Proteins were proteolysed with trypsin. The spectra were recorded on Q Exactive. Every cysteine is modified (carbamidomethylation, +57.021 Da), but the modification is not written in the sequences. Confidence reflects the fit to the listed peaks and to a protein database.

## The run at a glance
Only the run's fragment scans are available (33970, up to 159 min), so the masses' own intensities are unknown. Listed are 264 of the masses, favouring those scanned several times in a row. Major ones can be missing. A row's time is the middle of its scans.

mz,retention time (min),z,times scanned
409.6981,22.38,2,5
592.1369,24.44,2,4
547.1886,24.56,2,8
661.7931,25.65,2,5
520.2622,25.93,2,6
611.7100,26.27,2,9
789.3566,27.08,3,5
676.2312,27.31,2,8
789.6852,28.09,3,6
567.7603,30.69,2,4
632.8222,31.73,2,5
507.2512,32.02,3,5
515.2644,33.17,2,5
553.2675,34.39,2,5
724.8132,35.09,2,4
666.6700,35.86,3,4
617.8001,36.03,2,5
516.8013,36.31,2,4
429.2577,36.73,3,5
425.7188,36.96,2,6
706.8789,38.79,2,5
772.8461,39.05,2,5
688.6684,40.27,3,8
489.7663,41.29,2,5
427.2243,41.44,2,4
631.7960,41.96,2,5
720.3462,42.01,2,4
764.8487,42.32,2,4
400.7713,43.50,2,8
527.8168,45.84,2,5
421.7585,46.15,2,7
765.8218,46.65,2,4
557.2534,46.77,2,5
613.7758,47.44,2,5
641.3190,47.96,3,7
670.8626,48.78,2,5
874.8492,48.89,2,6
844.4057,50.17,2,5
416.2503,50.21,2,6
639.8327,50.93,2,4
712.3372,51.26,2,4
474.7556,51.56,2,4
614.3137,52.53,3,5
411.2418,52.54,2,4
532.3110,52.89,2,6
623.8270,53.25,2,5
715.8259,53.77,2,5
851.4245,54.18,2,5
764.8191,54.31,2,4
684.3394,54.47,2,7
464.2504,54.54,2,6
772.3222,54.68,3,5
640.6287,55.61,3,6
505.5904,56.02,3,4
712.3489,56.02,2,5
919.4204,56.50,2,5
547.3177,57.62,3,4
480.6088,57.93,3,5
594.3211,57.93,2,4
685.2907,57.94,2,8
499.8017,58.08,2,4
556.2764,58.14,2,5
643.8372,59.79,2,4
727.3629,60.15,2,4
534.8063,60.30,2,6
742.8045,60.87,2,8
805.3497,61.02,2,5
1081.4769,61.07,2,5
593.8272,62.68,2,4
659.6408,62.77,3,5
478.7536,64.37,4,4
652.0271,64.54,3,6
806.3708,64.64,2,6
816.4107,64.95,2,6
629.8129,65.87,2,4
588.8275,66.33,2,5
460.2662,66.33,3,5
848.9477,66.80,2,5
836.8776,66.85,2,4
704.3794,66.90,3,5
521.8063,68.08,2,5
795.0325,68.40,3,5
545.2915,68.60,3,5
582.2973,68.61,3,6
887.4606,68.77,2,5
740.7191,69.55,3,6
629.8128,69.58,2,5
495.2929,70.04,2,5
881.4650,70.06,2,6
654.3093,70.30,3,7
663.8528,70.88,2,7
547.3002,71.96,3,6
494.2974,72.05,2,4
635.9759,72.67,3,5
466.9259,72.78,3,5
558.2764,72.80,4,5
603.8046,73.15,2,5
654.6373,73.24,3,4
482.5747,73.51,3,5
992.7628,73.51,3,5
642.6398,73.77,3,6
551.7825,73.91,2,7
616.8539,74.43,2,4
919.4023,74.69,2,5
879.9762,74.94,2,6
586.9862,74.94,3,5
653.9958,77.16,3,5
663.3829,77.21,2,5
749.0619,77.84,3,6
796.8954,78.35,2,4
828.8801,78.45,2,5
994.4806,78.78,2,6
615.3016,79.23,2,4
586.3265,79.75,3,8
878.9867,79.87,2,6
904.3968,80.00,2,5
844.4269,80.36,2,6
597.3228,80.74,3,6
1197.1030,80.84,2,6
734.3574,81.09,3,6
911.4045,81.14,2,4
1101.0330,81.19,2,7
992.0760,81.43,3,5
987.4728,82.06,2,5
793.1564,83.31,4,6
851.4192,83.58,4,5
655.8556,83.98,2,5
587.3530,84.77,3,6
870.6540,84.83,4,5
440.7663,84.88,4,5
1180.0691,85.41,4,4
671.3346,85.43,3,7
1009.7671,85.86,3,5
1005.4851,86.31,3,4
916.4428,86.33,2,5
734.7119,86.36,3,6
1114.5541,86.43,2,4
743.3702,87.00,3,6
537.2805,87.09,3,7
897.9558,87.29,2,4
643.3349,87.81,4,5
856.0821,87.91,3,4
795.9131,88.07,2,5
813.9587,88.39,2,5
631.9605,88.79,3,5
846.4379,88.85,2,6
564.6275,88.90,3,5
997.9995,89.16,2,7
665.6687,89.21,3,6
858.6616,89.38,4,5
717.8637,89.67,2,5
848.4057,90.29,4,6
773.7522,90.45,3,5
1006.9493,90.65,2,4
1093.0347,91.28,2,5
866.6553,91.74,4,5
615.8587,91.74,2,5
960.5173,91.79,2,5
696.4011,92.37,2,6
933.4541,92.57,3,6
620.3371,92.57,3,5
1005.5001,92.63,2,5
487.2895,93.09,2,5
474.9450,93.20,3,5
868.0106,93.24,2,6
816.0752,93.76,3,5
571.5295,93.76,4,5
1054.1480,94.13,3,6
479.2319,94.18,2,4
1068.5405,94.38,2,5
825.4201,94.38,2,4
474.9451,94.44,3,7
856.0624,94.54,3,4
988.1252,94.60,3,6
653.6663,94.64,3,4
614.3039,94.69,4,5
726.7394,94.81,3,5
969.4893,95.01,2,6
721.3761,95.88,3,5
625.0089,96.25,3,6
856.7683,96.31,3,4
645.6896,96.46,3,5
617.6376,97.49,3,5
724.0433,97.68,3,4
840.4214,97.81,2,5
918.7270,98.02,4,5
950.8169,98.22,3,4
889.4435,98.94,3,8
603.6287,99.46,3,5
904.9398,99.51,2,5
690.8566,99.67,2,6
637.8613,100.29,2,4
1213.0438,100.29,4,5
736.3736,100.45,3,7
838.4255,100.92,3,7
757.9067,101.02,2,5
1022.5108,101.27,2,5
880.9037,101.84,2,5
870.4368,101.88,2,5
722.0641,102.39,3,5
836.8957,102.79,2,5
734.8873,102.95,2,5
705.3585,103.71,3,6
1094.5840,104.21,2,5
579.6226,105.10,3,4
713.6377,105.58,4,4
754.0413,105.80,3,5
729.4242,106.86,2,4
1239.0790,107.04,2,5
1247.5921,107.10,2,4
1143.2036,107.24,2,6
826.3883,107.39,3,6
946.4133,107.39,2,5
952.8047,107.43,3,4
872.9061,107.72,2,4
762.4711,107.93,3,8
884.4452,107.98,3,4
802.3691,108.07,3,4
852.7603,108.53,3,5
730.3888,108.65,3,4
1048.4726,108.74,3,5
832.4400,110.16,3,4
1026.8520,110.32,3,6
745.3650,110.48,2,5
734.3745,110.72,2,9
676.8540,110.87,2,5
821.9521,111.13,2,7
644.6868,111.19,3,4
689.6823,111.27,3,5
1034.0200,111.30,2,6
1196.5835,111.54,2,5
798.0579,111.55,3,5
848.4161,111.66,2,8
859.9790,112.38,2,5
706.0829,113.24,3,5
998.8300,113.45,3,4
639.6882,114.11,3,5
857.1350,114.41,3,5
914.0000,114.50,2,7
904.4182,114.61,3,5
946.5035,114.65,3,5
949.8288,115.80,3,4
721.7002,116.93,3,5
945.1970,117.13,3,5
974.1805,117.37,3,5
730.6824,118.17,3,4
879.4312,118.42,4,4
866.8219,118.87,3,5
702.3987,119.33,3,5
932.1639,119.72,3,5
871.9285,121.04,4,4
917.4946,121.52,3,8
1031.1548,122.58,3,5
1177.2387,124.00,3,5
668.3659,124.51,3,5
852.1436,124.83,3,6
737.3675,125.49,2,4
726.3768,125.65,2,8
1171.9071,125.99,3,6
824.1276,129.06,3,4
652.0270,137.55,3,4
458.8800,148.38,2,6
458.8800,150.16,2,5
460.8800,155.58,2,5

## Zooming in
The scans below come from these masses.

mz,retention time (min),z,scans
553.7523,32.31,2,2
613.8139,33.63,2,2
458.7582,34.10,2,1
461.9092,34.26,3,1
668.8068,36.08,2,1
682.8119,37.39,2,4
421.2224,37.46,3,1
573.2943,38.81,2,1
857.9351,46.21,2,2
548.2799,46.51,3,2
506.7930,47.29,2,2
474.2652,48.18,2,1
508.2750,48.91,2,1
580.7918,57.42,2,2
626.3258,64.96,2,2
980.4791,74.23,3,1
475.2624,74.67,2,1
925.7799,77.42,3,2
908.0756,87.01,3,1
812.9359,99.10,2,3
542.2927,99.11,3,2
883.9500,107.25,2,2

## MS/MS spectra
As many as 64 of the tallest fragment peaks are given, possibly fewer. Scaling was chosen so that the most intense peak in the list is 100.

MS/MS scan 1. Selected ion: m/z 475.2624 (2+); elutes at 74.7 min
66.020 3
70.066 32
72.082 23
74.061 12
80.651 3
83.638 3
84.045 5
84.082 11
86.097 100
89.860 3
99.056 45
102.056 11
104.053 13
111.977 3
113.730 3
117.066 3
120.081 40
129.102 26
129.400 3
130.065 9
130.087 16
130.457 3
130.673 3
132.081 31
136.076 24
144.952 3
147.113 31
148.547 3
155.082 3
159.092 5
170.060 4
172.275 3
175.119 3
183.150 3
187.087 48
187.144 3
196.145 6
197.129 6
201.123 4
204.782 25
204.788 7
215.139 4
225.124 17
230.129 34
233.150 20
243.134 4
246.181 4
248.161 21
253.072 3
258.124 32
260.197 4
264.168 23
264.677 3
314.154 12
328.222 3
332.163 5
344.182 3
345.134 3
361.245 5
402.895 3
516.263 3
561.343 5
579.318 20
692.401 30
Peptide call: AWISMLTK [0.75] or something else [0.25]
Ion assignments: 74.061 [imm(T)] | 84.082 [imm(K-NH3)] | 86.097 [imm(L/I)] | 104.053 [imm(M)] | 129.102 [y1-H2O] | 130.087 [y1-NH3] | 147.113 [y1] | 159.092 [imm(W)] | 230.129 [a2] | 248.161 [y2] | 258.124 [b2] | 314.154 [int ISM-H2O] | 332.163 [int ISM] | 361.245 [y3] | 579.318 [y5] | 692.401 [y6]

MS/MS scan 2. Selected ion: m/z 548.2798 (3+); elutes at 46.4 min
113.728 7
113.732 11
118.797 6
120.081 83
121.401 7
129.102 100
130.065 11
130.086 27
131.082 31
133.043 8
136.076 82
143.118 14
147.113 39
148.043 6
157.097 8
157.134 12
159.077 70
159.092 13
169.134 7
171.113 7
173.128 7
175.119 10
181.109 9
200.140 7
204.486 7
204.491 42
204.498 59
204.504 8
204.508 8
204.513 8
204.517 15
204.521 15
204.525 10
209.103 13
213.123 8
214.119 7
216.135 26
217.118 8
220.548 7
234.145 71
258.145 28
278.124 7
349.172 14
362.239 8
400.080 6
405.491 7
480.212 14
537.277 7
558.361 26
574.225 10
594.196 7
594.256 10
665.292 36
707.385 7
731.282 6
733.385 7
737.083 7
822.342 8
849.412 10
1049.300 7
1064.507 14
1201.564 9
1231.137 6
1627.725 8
Peptide call: TGVLAHSQAIANMDSK [0.99]
Ion assignments: 129.102 [y1-H2O] | 130.086 [y1-NH3] | 131.082 [a2] | 147.113 [y1] | 159.077 [b2] | 216.135 [y2-H2O] | 217.118 [y2-NH3] | 234.145 [y2] | 258.145 [b3] | 349.172 [y3] | 480.212 [y4] | 594.256 [y5] | 665.292 [y6] | 849.412 [y8] | 1064.507 [y10] | 1201.564 [y11]

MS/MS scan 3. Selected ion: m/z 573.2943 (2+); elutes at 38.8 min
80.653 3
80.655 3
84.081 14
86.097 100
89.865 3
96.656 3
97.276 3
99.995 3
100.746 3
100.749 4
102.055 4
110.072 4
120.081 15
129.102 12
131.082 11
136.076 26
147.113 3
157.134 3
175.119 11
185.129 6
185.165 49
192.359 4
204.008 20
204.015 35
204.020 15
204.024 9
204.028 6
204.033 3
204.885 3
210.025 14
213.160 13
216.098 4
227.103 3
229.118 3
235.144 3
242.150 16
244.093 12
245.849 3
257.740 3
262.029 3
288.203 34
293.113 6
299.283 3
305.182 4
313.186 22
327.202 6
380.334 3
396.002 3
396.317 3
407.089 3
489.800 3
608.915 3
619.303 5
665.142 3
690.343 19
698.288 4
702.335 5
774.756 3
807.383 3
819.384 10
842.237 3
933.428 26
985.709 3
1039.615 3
Peptide call: IVNEAESDLR [0.99]
Ion assignments: 86.097 [imm(L/I)] | 102.055 [imm(E)] | 175.119 [y1] | 185.165 [a2] | 213.160 [b2] | 216.098 [int NE-CO] | 229.118 [int DL] | 244.093 [int NE] | 288.203 [y2] | 327.202 [b3] | 619.303 [y5] | 690.343 [y6] | 819.384 [y7] | 933.428 [y8]

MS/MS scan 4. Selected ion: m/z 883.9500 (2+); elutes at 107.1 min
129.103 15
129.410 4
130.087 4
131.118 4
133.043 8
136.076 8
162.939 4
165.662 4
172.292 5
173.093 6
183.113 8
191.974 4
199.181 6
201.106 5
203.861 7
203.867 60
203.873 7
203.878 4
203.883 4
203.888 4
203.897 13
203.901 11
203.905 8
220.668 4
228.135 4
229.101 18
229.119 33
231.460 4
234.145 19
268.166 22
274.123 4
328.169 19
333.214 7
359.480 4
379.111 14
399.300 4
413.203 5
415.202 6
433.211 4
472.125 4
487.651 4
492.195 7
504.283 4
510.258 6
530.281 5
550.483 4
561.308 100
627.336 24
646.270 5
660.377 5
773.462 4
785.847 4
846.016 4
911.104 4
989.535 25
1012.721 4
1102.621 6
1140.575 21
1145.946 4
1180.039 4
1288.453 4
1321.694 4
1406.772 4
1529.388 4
Peptide call: no confident match

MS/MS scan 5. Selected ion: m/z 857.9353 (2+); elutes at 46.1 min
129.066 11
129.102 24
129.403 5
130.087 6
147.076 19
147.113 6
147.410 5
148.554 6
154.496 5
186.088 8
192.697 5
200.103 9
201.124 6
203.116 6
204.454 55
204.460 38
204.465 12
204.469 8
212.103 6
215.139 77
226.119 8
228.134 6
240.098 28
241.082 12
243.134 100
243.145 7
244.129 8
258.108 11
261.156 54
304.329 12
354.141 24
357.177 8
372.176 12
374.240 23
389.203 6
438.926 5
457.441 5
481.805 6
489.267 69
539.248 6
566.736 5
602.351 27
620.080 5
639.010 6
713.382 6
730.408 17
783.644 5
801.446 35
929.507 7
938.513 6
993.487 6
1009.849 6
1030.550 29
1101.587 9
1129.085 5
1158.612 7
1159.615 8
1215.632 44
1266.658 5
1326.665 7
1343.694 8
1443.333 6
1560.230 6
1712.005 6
Peptide call: LEEQGGATQAQIDLNK [0.99]
Ion assignments: 129.066 [int GA] | 129.102 [y1-H2O] | 130.087 [y1-NH3] | 147.113 [y1] | 186.088 [int QG] | 200.103 [int QA] | 215.139 [a2] | 228.134 [int LN] | 240.098 [int EQ-H2O] | 243.134 [b2] | 243.145 [y2-H2O] | 244.129 [y2-NH3] | 258.108 [int EQ] | 261.156 [y2] | 357.177 [int QID] | 372.176 [b3] | 374.240 [y3] | 489.267 [y4] | 539.248 [b5-H2O] | 602.351 [y5] | 713.382 [y6-NH3] | 730.408 [y6] | 801.446 [y7] | 929.507 [y8] | 1030.550 [y9] | 1101.587 [y10] | 1158.612 [y11] | 1159.615 [y11 M+1] | 1215.632 [y12] | 1326.665 [y13-NH3] | 1343.694 [y13]

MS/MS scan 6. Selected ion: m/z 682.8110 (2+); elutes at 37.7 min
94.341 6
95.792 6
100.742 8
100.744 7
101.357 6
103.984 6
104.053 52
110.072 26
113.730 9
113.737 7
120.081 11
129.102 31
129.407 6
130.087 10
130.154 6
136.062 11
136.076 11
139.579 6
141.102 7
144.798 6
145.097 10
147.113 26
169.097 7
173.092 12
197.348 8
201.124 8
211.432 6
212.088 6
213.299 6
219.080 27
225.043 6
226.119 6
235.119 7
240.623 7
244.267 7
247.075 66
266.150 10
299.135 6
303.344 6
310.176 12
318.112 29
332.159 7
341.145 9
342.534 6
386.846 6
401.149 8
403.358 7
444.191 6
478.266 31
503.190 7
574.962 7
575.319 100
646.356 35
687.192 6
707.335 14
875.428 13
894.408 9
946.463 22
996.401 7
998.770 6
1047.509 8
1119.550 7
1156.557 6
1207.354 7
Peptide call: MDATANDAPPAYK [0.99]
Ion assignments: 104.053 [imm(M)] | 129.102 [y1-H2O] | 130.087 [y1-NH3] | 136.076 [imm(Y)] | 141.102 [int AP-CO] | 145.097 [int AT-CO] | 147.113 [y1] | 169.097 [int AP] | 173.092 [int AT] | 219.080 [a2] | 247.075 [b2] | 266.150 [int APP] | 310.176 [y2] | 318.112 [b3] | 332.159 [int PAY] | 401.149 [b4-H2O] | 478.266 [y4] | 575.319 [y5] | 646.356 [y6] | 875.428 [y8] | 946.463 [y9] | 1047.509 [y10]

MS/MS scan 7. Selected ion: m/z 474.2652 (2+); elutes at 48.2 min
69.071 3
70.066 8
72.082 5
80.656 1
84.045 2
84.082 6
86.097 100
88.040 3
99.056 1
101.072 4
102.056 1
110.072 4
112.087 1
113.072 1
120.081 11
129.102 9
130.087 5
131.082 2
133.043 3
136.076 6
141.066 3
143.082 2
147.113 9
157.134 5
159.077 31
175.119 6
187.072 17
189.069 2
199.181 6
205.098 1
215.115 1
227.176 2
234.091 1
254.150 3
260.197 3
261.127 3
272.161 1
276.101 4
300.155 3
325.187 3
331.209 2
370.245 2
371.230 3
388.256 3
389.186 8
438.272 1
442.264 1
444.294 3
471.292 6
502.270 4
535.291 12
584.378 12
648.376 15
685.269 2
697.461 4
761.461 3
Peptide call: DAIIM(ox)QIK [0.99]
Ion assignments: 84.045 [imm(Q-NH3)] | 84.082 [imm(K-NH3)] | 86.097 [imm(L/I)] | 88.040 [a1] | 101.072 [imm(Q)] | 129.102 [y1-H2O] | 130.087 [y1-NH3] | 147.113 [y1] | 159.077 [a2] | 187.072 [b2] | 199.181 [int II-CO] | 227.176 [int II] | 260.197 [y2] | 261.127 [int IM(ox)] | 272.161 [a3] | 276.101 [int M(ox)Q] | 300.155 [b3] | 370.245 [y3-H2O] | 371.230 [y3-NH3] | 388.256 [y3] | 389.186 [int IM(ox)Q] | 442.264 [p-CH4SO 2+] | 471.292 [y4-CH4SO] | 502.270 [int IIM(ox)Q] | 535.291 [y4] | 584.378 [y5-CH4SO] | 648.376 [y5] | 697.461 [y6-CH4SO] | 761.461 [y6]

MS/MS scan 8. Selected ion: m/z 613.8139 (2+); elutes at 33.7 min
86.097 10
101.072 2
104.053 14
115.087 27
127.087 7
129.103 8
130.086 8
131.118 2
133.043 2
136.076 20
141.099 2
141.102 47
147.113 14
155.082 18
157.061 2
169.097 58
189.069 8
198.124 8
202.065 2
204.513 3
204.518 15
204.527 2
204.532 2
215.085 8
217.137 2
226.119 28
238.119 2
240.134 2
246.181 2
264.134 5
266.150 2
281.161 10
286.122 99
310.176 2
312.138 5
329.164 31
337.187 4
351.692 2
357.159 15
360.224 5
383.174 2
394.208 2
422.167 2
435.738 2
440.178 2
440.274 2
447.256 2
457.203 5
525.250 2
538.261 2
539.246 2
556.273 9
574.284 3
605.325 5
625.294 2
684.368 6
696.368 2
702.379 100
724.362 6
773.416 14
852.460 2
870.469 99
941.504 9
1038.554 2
Peptide call: MGPAPAPGTSNVK [0.99]
Ion assignments: 104.053 [imm(M)] | 127.087 [int GP-CO] | 129.103 [y1-H2O] | 130.086 [y1-NH3] | 141.102 [int PA-CO] | 147.113 [y1] | 155.082 [int GP] | 169.097 [int PA] | 189.069 [b2] | 226.119 [int GPA] | 240.134 [int APA] | 246.181 [y2] | 266.150 [int PAP] | 286.122 [b3] | 329.164 [a4] | 337.187 [int PAPA] | 351.692 [y7 2+] | 357.159 [b4] | 360.224 [y3] | 435.738 [y9 2+] | 447.256 [y4] | 457.203 [int PGTSN] | 525.250 [b6] | 556.273 [int PGTSNV] | 605.325 [y6] | 684.368 [y7-H2O] | 702.379 [y7] | 773.416 [y8] | 852.460 [y9-H2O] | 870.469 [y9] | 941.504 [y10] | 1038.554 [y11]

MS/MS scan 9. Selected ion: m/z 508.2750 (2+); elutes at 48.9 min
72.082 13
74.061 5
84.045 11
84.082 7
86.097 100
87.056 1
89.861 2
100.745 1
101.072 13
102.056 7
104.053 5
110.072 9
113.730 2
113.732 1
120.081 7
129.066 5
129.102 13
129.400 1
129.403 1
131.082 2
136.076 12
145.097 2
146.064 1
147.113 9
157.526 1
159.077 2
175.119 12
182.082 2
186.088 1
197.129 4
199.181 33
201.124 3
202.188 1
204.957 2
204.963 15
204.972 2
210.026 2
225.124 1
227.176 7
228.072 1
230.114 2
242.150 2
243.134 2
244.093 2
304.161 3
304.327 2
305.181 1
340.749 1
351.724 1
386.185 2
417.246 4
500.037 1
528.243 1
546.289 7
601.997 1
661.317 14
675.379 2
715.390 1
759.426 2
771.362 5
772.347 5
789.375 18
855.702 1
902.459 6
Peptide call: LLQDELER [0.99]
Ion assignments: 84.045 [imm(E-H2O)] | 86.097 [imm(L/I)] | 101.072 [imm(Q)] | 102.056 [imm(E)] | 175.119 [y1] | 199.181 [a2] | 225.124 [int EL-H2O] | 227.176 [b2] | 242.150 [int LQ] | 243.134 [int EL] | 244.093 [int QD] | 304.161 [y2] | 386.185 [y6-H2O 2+] | 417.246 [y3] | 546.289 [y4] | 661.317 [y5] | 771.362 [y6-H2O] | 772.347 [y6-NH3] | 789.375 [y6] | 902.459 [y7]

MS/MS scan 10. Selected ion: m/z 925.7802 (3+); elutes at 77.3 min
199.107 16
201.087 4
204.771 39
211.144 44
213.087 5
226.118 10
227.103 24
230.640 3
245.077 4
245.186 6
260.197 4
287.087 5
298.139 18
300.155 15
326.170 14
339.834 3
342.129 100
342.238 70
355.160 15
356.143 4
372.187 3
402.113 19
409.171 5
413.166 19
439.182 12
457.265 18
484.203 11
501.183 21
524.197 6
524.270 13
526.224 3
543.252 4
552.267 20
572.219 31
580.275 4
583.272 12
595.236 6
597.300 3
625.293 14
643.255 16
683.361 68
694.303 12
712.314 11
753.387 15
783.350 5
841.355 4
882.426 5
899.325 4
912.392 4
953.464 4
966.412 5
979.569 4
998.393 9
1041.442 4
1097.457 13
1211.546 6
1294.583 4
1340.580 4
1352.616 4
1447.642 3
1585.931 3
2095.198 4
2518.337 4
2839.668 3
Peptide call: no peptide assigned

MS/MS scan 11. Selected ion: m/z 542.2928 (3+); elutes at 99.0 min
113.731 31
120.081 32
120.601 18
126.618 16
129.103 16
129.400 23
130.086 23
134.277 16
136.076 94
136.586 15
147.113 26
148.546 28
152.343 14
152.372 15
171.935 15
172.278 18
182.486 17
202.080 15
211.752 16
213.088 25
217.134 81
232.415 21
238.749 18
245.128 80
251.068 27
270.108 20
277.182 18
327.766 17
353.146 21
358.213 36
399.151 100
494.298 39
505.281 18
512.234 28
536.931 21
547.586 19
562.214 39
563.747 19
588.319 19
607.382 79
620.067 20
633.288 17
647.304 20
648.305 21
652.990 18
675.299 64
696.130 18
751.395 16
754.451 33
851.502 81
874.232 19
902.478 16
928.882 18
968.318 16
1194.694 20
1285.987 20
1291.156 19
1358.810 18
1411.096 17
Peptide call: LPDGEYVPFLFTVK [0.99]
Ion assignments: 120.081 [imm(F)] | 129.103 [y1-H2O] | 130.086 [y1-NH3] | 136.076 [imm(Y)] | 147.113 [y1] | 270.108 [int PDG] | 358.213 [int PFL] | 399.151 [int PDGE] | 494.298 [y4] | 505.281 [int PFLF] | 512.234 [b5] | 562.214 [int PDGEY] | 607.382 [y5] | 647.304 [a6] | 675.299 [b6] | 754.451 [y6] | 851.502 [y7]

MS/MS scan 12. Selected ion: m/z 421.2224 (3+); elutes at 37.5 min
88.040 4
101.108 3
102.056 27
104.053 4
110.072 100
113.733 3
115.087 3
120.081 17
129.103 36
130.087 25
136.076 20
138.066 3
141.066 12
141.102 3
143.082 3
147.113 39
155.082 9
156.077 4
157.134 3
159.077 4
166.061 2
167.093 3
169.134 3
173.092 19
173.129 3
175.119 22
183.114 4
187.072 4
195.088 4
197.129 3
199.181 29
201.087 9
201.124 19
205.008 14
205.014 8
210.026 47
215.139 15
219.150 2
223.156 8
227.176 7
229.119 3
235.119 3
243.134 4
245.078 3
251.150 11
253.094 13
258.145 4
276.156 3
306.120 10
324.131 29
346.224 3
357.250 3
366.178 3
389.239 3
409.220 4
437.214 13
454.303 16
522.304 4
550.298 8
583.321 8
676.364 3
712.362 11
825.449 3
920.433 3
Peptide call: ADHLLEGHLEK [0.99]
Ion assignments: 88.040 [imm(D)] | 101.108 [imm(K)] | 102.056 [imm(E)] | 110.072 [imm(H)] | 129.103 [y1-H2O] | 130.087 [y1-NH3] | 147.113 [y1] | 159.077 [a2] | 187.072 [b2] | 258.145 [y2-H2O] | 276.156 [y2] | 306.120 [b3-H2O] | 324.131 [b3] | 366.178 [int DHL] | 389.239 [y3] | 409.220 [a4] | 437.214 [b4] | 522.304 [a5] | 550.298 [b5] | 583.321 [y5] | 712.362 [y6] | 825.449 [y7]

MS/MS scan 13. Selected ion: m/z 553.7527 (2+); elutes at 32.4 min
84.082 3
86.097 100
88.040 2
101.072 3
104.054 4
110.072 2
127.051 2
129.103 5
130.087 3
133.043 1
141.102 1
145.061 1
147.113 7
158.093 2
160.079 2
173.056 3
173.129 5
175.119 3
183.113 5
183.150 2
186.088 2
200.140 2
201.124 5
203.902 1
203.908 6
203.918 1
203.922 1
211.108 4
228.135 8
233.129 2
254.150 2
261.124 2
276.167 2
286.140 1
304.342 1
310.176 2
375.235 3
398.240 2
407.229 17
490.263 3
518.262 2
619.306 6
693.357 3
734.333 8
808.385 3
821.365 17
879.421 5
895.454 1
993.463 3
Peptide call: GDISDEDVTR [0.99]
Ion assignments: 86.097 [imm(L/I)] | 88.040 [imm(D)] | 145.061 [a2] | 158.093 [y1-NH3] | 173.056 [b2] | 173.129 [int IS-CO] | 175.119 [y1] | 183.113 [int IS-H2O] | 201.124 [int IS] | 276.167 [y2] | 286.140 [b3] | 375.235 [y3] | 490.263 [y4] | 619.306 [y5] | 734.333 [y6] | 821.365 [y7]
Further peaks fit a co-eluting peptide: INADSAQPYK, charge 2, m/z 553.78; its peaks: 147.113 [y1] | 228.135 [b2] | 310.176 [y2] | 407.229 [y3] | 693.357 [y6] | 808.385 [y7] | 879.421 [y8] | 993.463 [y9]

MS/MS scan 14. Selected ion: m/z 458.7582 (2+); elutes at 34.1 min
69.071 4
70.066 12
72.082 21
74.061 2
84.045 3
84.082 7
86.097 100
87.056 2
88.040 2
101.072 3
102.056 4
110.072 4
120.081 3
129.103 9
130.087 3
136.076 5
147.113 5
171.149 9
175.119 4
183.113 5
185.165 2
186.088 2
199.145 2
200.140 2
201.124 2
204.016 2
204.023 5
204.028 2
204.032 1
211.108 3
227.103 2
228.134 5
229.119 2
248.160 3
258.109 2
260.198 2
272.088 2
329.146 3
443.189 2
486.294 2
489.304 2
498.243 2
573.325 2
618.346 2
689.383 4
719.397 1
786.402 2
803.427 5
Peptide call: INAEQITK [0.99]
Ion assignments: 74.061 [imm(T)] | 84.045 [imm(E-H2O)] | 84.082 [imm(K-NH3)] | 86.097 [imm(L/I)] | 87.056 [imm(N)] | 101.072 [imm(Q)] | 102.056 [imm(E)] | 129.103 [y1-H2O] | 130.087 [y1-NH3] | 147.113 [y1] | 186.088 [int NA] | 200.140 [a2] | 211.108 [b2-NH3] | 228.134 [b2] | 248.160 [y2] | 258.109 [int EQ] | 329.146 [int AEQ] | 443.189 [int NAEQ] | 489.304 [y4] | 618.346 [y5] | 689.383 [y6] | 786.402 [y7-NH3] | 803.427 [y7]

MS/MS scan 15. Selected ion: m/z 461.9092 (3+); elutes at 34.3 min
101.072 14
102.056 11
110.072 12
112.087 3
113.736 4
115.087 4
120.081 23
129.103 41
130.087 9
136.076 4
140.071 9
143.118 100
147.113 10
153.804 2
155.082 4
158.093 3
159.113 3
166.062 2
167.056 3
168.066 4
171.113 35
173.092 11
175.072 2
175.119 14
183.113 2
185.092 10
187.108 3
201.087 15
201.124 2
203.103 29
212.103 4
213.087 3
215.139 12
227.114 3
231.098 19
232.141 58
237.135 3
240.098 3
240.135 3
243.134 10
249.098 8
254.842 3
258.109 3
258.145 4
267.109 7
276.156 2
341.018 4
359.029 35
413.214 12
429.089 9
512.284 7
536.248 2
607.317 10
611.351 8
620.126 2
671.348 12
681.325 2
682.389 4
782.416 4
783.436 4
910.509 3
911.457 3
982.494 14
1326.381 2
Peptide call: TEIEQTAVVHEK [0.99]
Ion assignments: 101.072 [imm(Q)] | 102.056 [imm(E)] | 110.072 [imm(H)] | 129.103 [y1-H2O] | 130.087 [y1-NH3] | 147.113 [y1] | 203.103 [a2] | 213.087 [b2-H2O] | 231.098 [b2] | 258.145 [y2-H2O] | 276.156 [y2] | 413.214 [y3] | 512.284 [y4] | 611.351 [y5] | 682.389 [y6] | 783.436 [y7]

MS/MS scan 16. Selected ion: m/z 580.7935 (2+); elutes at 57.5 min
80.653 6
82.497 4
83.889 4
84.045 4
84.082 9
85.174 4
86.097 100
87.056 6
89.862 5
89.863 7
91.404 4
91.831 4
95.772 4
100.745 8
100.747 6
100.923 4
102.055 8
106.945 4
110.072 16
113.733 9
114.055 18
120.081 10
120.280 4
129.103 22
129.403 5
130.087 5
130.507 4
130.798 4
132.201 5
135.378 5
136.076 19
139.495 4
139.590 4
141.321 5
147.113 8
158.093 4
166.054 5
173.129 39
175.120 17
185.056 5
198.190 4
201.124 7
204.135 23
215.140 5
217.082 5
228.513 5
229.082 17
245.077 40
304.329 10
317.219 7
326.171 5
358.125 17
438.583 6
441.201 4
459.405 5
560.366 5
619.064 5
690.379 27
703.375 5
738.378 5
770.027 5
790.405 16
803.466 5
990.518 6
Peptide call: (ac)-ADELTSNAIGK [0.99]
Ion assignments: 84.045 [imm(E-H2O)] | 84.082 [imm(K-NH3)] | 86.097 [imm(L/I)] | 87.056 [imm(N)] | 102.055 [imm(E)] | 114.055 [b1] | 129.103 [y1-H2O] | 130.087 [y1-NH3] | 147.113 [y1] | 204.135 [y2] | 229.082 [b2] | 317.219 [y3] | 358.125 [b3] | 690.379 [y7] | 803.466 [y8]

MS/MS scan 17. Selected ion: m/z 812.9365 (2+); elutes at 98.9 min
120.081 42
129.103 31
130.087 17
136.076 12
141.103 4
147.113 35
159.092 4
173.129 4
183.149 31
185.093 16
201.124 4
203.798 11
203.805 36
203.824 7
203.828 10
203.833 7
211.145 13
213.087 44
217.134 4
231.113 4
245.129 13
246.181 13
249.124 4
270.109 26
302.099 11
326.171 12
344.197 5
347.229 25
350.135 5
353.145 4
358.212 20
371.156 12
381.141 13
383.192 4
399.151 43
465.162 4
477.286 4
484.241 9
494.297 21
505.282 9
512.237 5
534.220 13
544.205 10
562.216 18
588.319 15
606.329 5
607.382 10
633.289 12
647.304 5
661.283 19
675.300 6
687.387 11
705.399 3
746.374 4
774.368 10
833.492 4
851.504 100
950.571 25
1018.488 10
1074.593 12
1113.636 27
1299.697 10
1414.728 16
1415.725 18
Same neutral mass as scan 11, in a different charge state and at about the same time. Shared peaks include that scan's b5, b6, y1, y4, y5 and y7.
Peptide call: LPDGEYVPFLFTVK [0.99]
Ion assignments: 120.081 [imm(F)] | 129.103 [y1-H2O] | 130.087 [y1-NH3] | 136.076 [imm(Y)] | 147.113 [y1] | 173.129 [int TV-CO] | 183.149 [a2] | 185.093 [int PD-CO] | 201.124 [int TV] | 211.145 [b2] | 213.087 [int PD] | 217.134 [int PF-CO] | 231.113 [int FT-H2O] | 245.129 [int PF] | 246.181 [y2] | 249.124 [int FT] | 270.109 [int PDG] | 302.099 [int DGE] | 326.171 [b3] | 344.197 [int VPF] | 347.229 [y3] | 350.135 [int GEY] | 358.212 [int PFL] | 383.192 [b4] | 399.151 [int PDGE] | 465.162 [int DGEY] | 484.241 [a5] | 494.297 [y4] | 505.282 [int PFLF] | 512.237 [b5] | 562.216 [int PDGEY] | 606.329 [int PFLFT] | 607.382 [y5] | 647.304 [a6] | 661.283 [int PDGEYV] | 675.300 [b6] | 705.399 [int PFLFTV] | 746.374 [a7] | 774.368 [b7] | 833.492 [y7-H2O] | 851.504 [y7] | 950.571 [y8] | 1018.488 [b9] | 1113.636 [y9] | 1299.697 [y11] | 1414.728 [y12] | 1415.725 [y12 M+1]

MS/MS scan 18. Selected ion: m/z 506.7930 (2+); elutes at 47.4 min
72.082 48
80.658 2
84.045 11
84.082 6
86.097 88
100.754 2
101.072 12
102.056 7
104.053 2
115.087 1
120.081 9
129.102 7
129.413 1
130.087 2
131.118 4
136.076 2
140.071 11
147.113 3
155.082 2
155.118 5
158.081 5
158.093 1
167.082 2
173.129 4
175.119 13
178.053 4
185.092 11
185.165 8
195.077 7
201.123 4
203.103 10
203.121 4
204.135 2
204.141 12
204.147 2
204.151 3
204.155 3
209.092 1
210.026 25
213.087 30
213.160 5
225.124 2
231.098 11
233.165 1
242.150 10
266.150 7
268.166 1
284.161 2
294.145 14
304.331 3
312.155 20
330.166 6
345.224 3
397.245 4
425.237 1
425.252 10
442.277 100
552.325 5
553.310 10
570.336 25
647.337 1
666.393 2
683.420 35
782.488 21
Peptide call: ETVLQPGLR [0.99]
Ion assignments: 72.082 [imm(V)] | 84.045 [imm(E-H2O)] | 86.097 [imm(L/I)] | 101.072 [imm(Q)] | 102.056 [a1] | 155.082 [int PG] | 158.093 [y1-NH3] | 173.129 [int TV-CO] | 175.119 [y1] | 185.165 [int VL-CO] | 201.123 [int TV] | 203.103 [a2] | 213.087 [b2-H2O] | 213.160 [int VL] | 231.098 [b2] | 242.150 [int LQ] | 268.166 [int PGL] | 312.155 [b3-H2O] | 330.166 [b3] | 345.224 [y3] | 425.237 [b4-H2O] | 425.252 [y4-NH3] | 442.277 [y4] | 553.310 [y5-NH3] | 570.336 [y5] | 666.393 [y6-NH3] | 683.420 [y6] | 782.488 [y7]

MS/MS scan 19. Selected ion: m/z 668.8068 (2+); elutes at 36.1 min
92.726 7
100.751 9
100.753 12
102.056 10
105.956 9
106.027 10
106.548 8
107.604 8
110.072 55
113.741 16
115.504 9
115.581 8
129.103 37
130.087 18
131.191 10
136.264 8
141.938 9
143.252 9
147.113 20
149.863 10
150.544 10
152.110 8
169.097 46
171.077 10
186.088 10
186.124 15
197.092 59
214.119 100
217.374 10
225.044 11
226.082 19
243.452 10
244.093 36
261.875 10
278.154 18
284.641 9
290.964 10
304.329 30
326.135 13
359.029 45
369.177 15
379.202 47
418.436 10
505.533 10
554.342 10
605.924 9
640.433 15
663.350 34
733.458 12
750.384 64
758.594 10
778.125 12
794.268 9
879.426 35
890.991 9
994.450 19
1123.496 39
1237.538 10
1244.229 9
Peptide call: VNEDESGNITMK [0.99]
Ion assignments: 102.056 [imm(E)] | 129.103 [y1-H2O] | 130.087 [y1-NH3] | 147.113 [y1] | 186.124 [a2] | 197.092 [b2-NH3] | 214.119 [b2] | 226.082 [int NE-H2O] | 244.093 [int NE] | 278.154 [y2] | 326.135 [b3-NH3] | 379.202 [y3] | 663.350 [y6] | 750.384 [y7] | 879.426 [y8] | 994.450 [y9] | 1123.496 [y10] | 1237.538 [y11]

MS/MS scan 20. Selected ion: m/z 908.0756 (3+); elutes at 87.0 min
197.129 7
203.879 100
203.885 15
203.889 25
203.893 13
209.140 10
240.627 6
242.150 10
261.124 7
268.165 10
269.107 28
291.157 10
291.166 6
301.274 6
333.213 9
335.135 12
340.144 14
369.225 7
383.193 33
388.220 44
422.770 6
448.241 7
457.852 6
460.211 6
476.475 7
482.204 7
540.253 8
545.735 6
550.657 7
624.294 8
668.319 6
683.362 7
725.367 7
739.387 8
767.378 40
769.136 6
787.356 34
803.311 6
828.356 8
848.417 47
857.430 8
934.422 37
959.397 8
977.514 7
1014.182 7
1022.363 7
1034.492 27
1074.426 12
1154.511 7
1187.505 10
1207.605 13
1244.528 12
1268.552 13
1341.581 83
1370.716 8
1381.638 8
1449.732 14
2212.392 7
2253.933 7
Peptide call: MHAINGYFYGNLPGLDMCYGDSVK [0.99]
Ion assignments: 268.165 [int LPG] | 269.107 [b2] | 333.213 [y3] | 335.135 [int NGY] | 340.144 [b3] | 383.193 [int PGLD] | 448.241 [y4] | 482.204 [int NGYF] | 624.294 [b6] | 668.319 [y6] | 787.356 [b7] | 828.356 [y7] | 934.422 [b8] | 959.397 [y8] | 1074.426 [y9] | 1154.511 [b10] | 1187.505 [y10] | 1244.528 [y11] | 1268.552 [b11] | 1341.581 [y12] | 1381.638 [b12]
Further peaks fit a co-eluting peptide: NRGPDQVPLTEIEIQWPYEAPSGK, charge 3, m/z 908.79; its peaks: 291.166 [y3] | 388.220 [y4] | 540.253 [b5] | 767.378 [b7] | 848.417 [y8] | 977.514 [b9] | 1034.492 [y9] | 1207.605 [b11] | 1449.732 [b13]

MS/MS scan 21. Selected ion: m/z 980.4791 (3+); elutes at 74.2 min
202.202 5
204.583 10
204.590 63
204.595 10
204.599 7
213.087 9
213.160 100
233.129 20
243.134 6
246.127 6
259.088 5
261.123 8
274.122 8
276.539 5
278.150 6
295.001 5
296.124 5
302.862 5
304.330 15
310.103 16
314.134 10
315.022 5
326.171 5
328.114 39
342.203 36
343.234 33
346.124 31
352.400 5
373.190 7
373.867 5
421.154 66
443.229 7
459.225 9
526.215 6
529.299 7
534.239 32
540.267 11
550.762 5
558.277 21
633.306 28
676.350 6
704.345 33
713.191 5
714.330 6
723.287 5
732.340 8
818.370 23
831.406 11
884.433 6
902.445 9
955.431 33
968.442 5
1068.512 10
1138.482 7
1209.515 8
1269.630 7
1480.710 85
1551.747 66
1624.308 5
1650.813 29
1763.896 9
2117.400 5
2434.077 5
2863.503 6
Peptide call: VIETDPTPYCIVAPDTVIHCEGEPVK [0.90]
Ion assignments: 213.087 [int DP] | 213.160 [b2] | 233.129 [int PY-CO] | 243.134 [int IE] | 246.127 [int CI-CO] | 261.123 [int PY] | 274.122 [int CI] | 296.124 [int TDP-H2O] | 314.134 [int TDP] | 326.171 [int EPV] | 328.114 [int ETD-H2O] | 342.203 [b3] | 343.234 [y3] | 346.124 [int ETD] | 373.190 [int CIV] | 421.154 [int PYC] | 459.225 [int PTPY] | 529.299 [y5] | 534.239 [int PYCI] | 540.267 [b5-H2O] | 558.277 [b5] | 633.306 [int PYCIV] | 704.345 [int PYCIVA] | 732.340 [y13-NH3 2+] | 818.370 [y7] | 955.431 [y8] | 1068.512 [y9] | 1480.710 [y13] | 1551.747 [y14] | 1650.813 [y15] | 1763.896 [y16]

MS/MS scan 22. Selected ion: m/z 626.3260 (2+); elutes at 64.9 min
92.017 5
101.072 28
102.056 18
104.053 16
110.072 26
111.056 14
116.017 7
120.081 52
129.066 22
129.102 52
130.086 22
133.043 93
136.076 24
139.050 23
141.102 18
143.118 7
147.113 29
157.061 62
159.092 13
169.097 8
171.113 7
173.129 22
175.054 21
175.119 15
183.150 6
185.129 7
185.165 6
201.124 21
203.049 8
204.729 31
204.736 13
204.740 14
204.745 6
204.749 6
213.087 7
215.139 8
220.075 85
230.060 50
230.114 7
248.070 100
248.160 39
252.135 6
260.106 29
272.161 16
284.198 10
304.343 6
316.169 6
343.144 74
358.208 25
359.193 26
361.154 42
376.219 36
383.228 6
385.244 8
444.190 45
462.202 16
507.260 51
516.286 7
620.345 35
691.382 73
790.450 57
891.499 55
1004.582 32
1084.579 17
Peptide call: CSLTVALMQTK [0.99]
Ion assignments: 101.072 [imm(Q)] | 104.053 [imm(M)] | 129.102 [y1-H2O] | 130.086 [y1-NH3] | 133.043 [a1] | 143.118 [int VA-CO] | 147.113 [y1] | 171.113 [int VA] | 173.129 [int SL-CO] | 185.129 [int AL] | 201.124 [int SL] | 215.139 [int LT] | 220.075 [a2] | 230.060 [b2-H2O] | 230.114 [int QT] | 248.070 [b2] | 248.160 [y2] | 260.106 [int MQ] | 272.161 [int TVA] | 284.198 [int VAL] | 316.169 [int ALM] | 343.144 [b3-H2O] | 358.208 [y3-H2O] | 359.193 [y3-NH3] | 361.154 [b3] | 376.219 [y3] | 385.244 [int LTVA] | 444.190 [b4-H2O] | 462.202 [b4] | 507.260 [y4] | 620.345 [y5] | 691.382 [y6] | 790.450 [y7] | 891.499 [y8] | 1004.582 [y9]

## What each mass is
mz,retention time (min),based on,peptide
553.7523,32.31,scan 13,GDISDEDVTR
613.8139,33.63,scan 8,MGPAPAPGTSNVK
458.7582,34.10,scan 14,INAEQITK
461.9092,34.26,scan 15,TEIEQTAVVHEK
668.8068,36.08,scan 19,VNEDESGNITMK
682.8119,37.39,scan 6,MDATANDAPPAYK
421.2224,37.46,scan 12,ADHLLEGHLEK
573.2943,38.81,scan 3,IVNEAESDLR
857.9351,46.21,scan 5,LEEQGGATQAQIDLNK
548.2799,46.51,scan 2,TGVLAHSQAIANMDSK
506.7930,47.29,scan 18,ETVLQPGLR
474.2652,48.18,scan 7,DAIIM(ox)QIK
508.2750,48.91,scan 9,LLQDELER
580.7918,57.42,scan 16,(ac)-ADELTSNAIGK
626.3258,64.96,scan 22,CSLTVALMQTK
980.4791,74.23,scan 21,VIETDPTPYCIVAPDTVIHCEGEPVK
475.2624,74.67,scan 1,AWISMLTK (uncertain)
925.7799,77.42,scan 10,no label
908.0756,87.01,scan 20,MHAINGYFYGNLPGLDMCYGDSVK
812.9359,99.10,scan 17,LPDGEYVPFLFTVK
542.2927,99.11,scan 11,LPDGEYVPFLFTVK
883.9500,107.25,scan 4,no label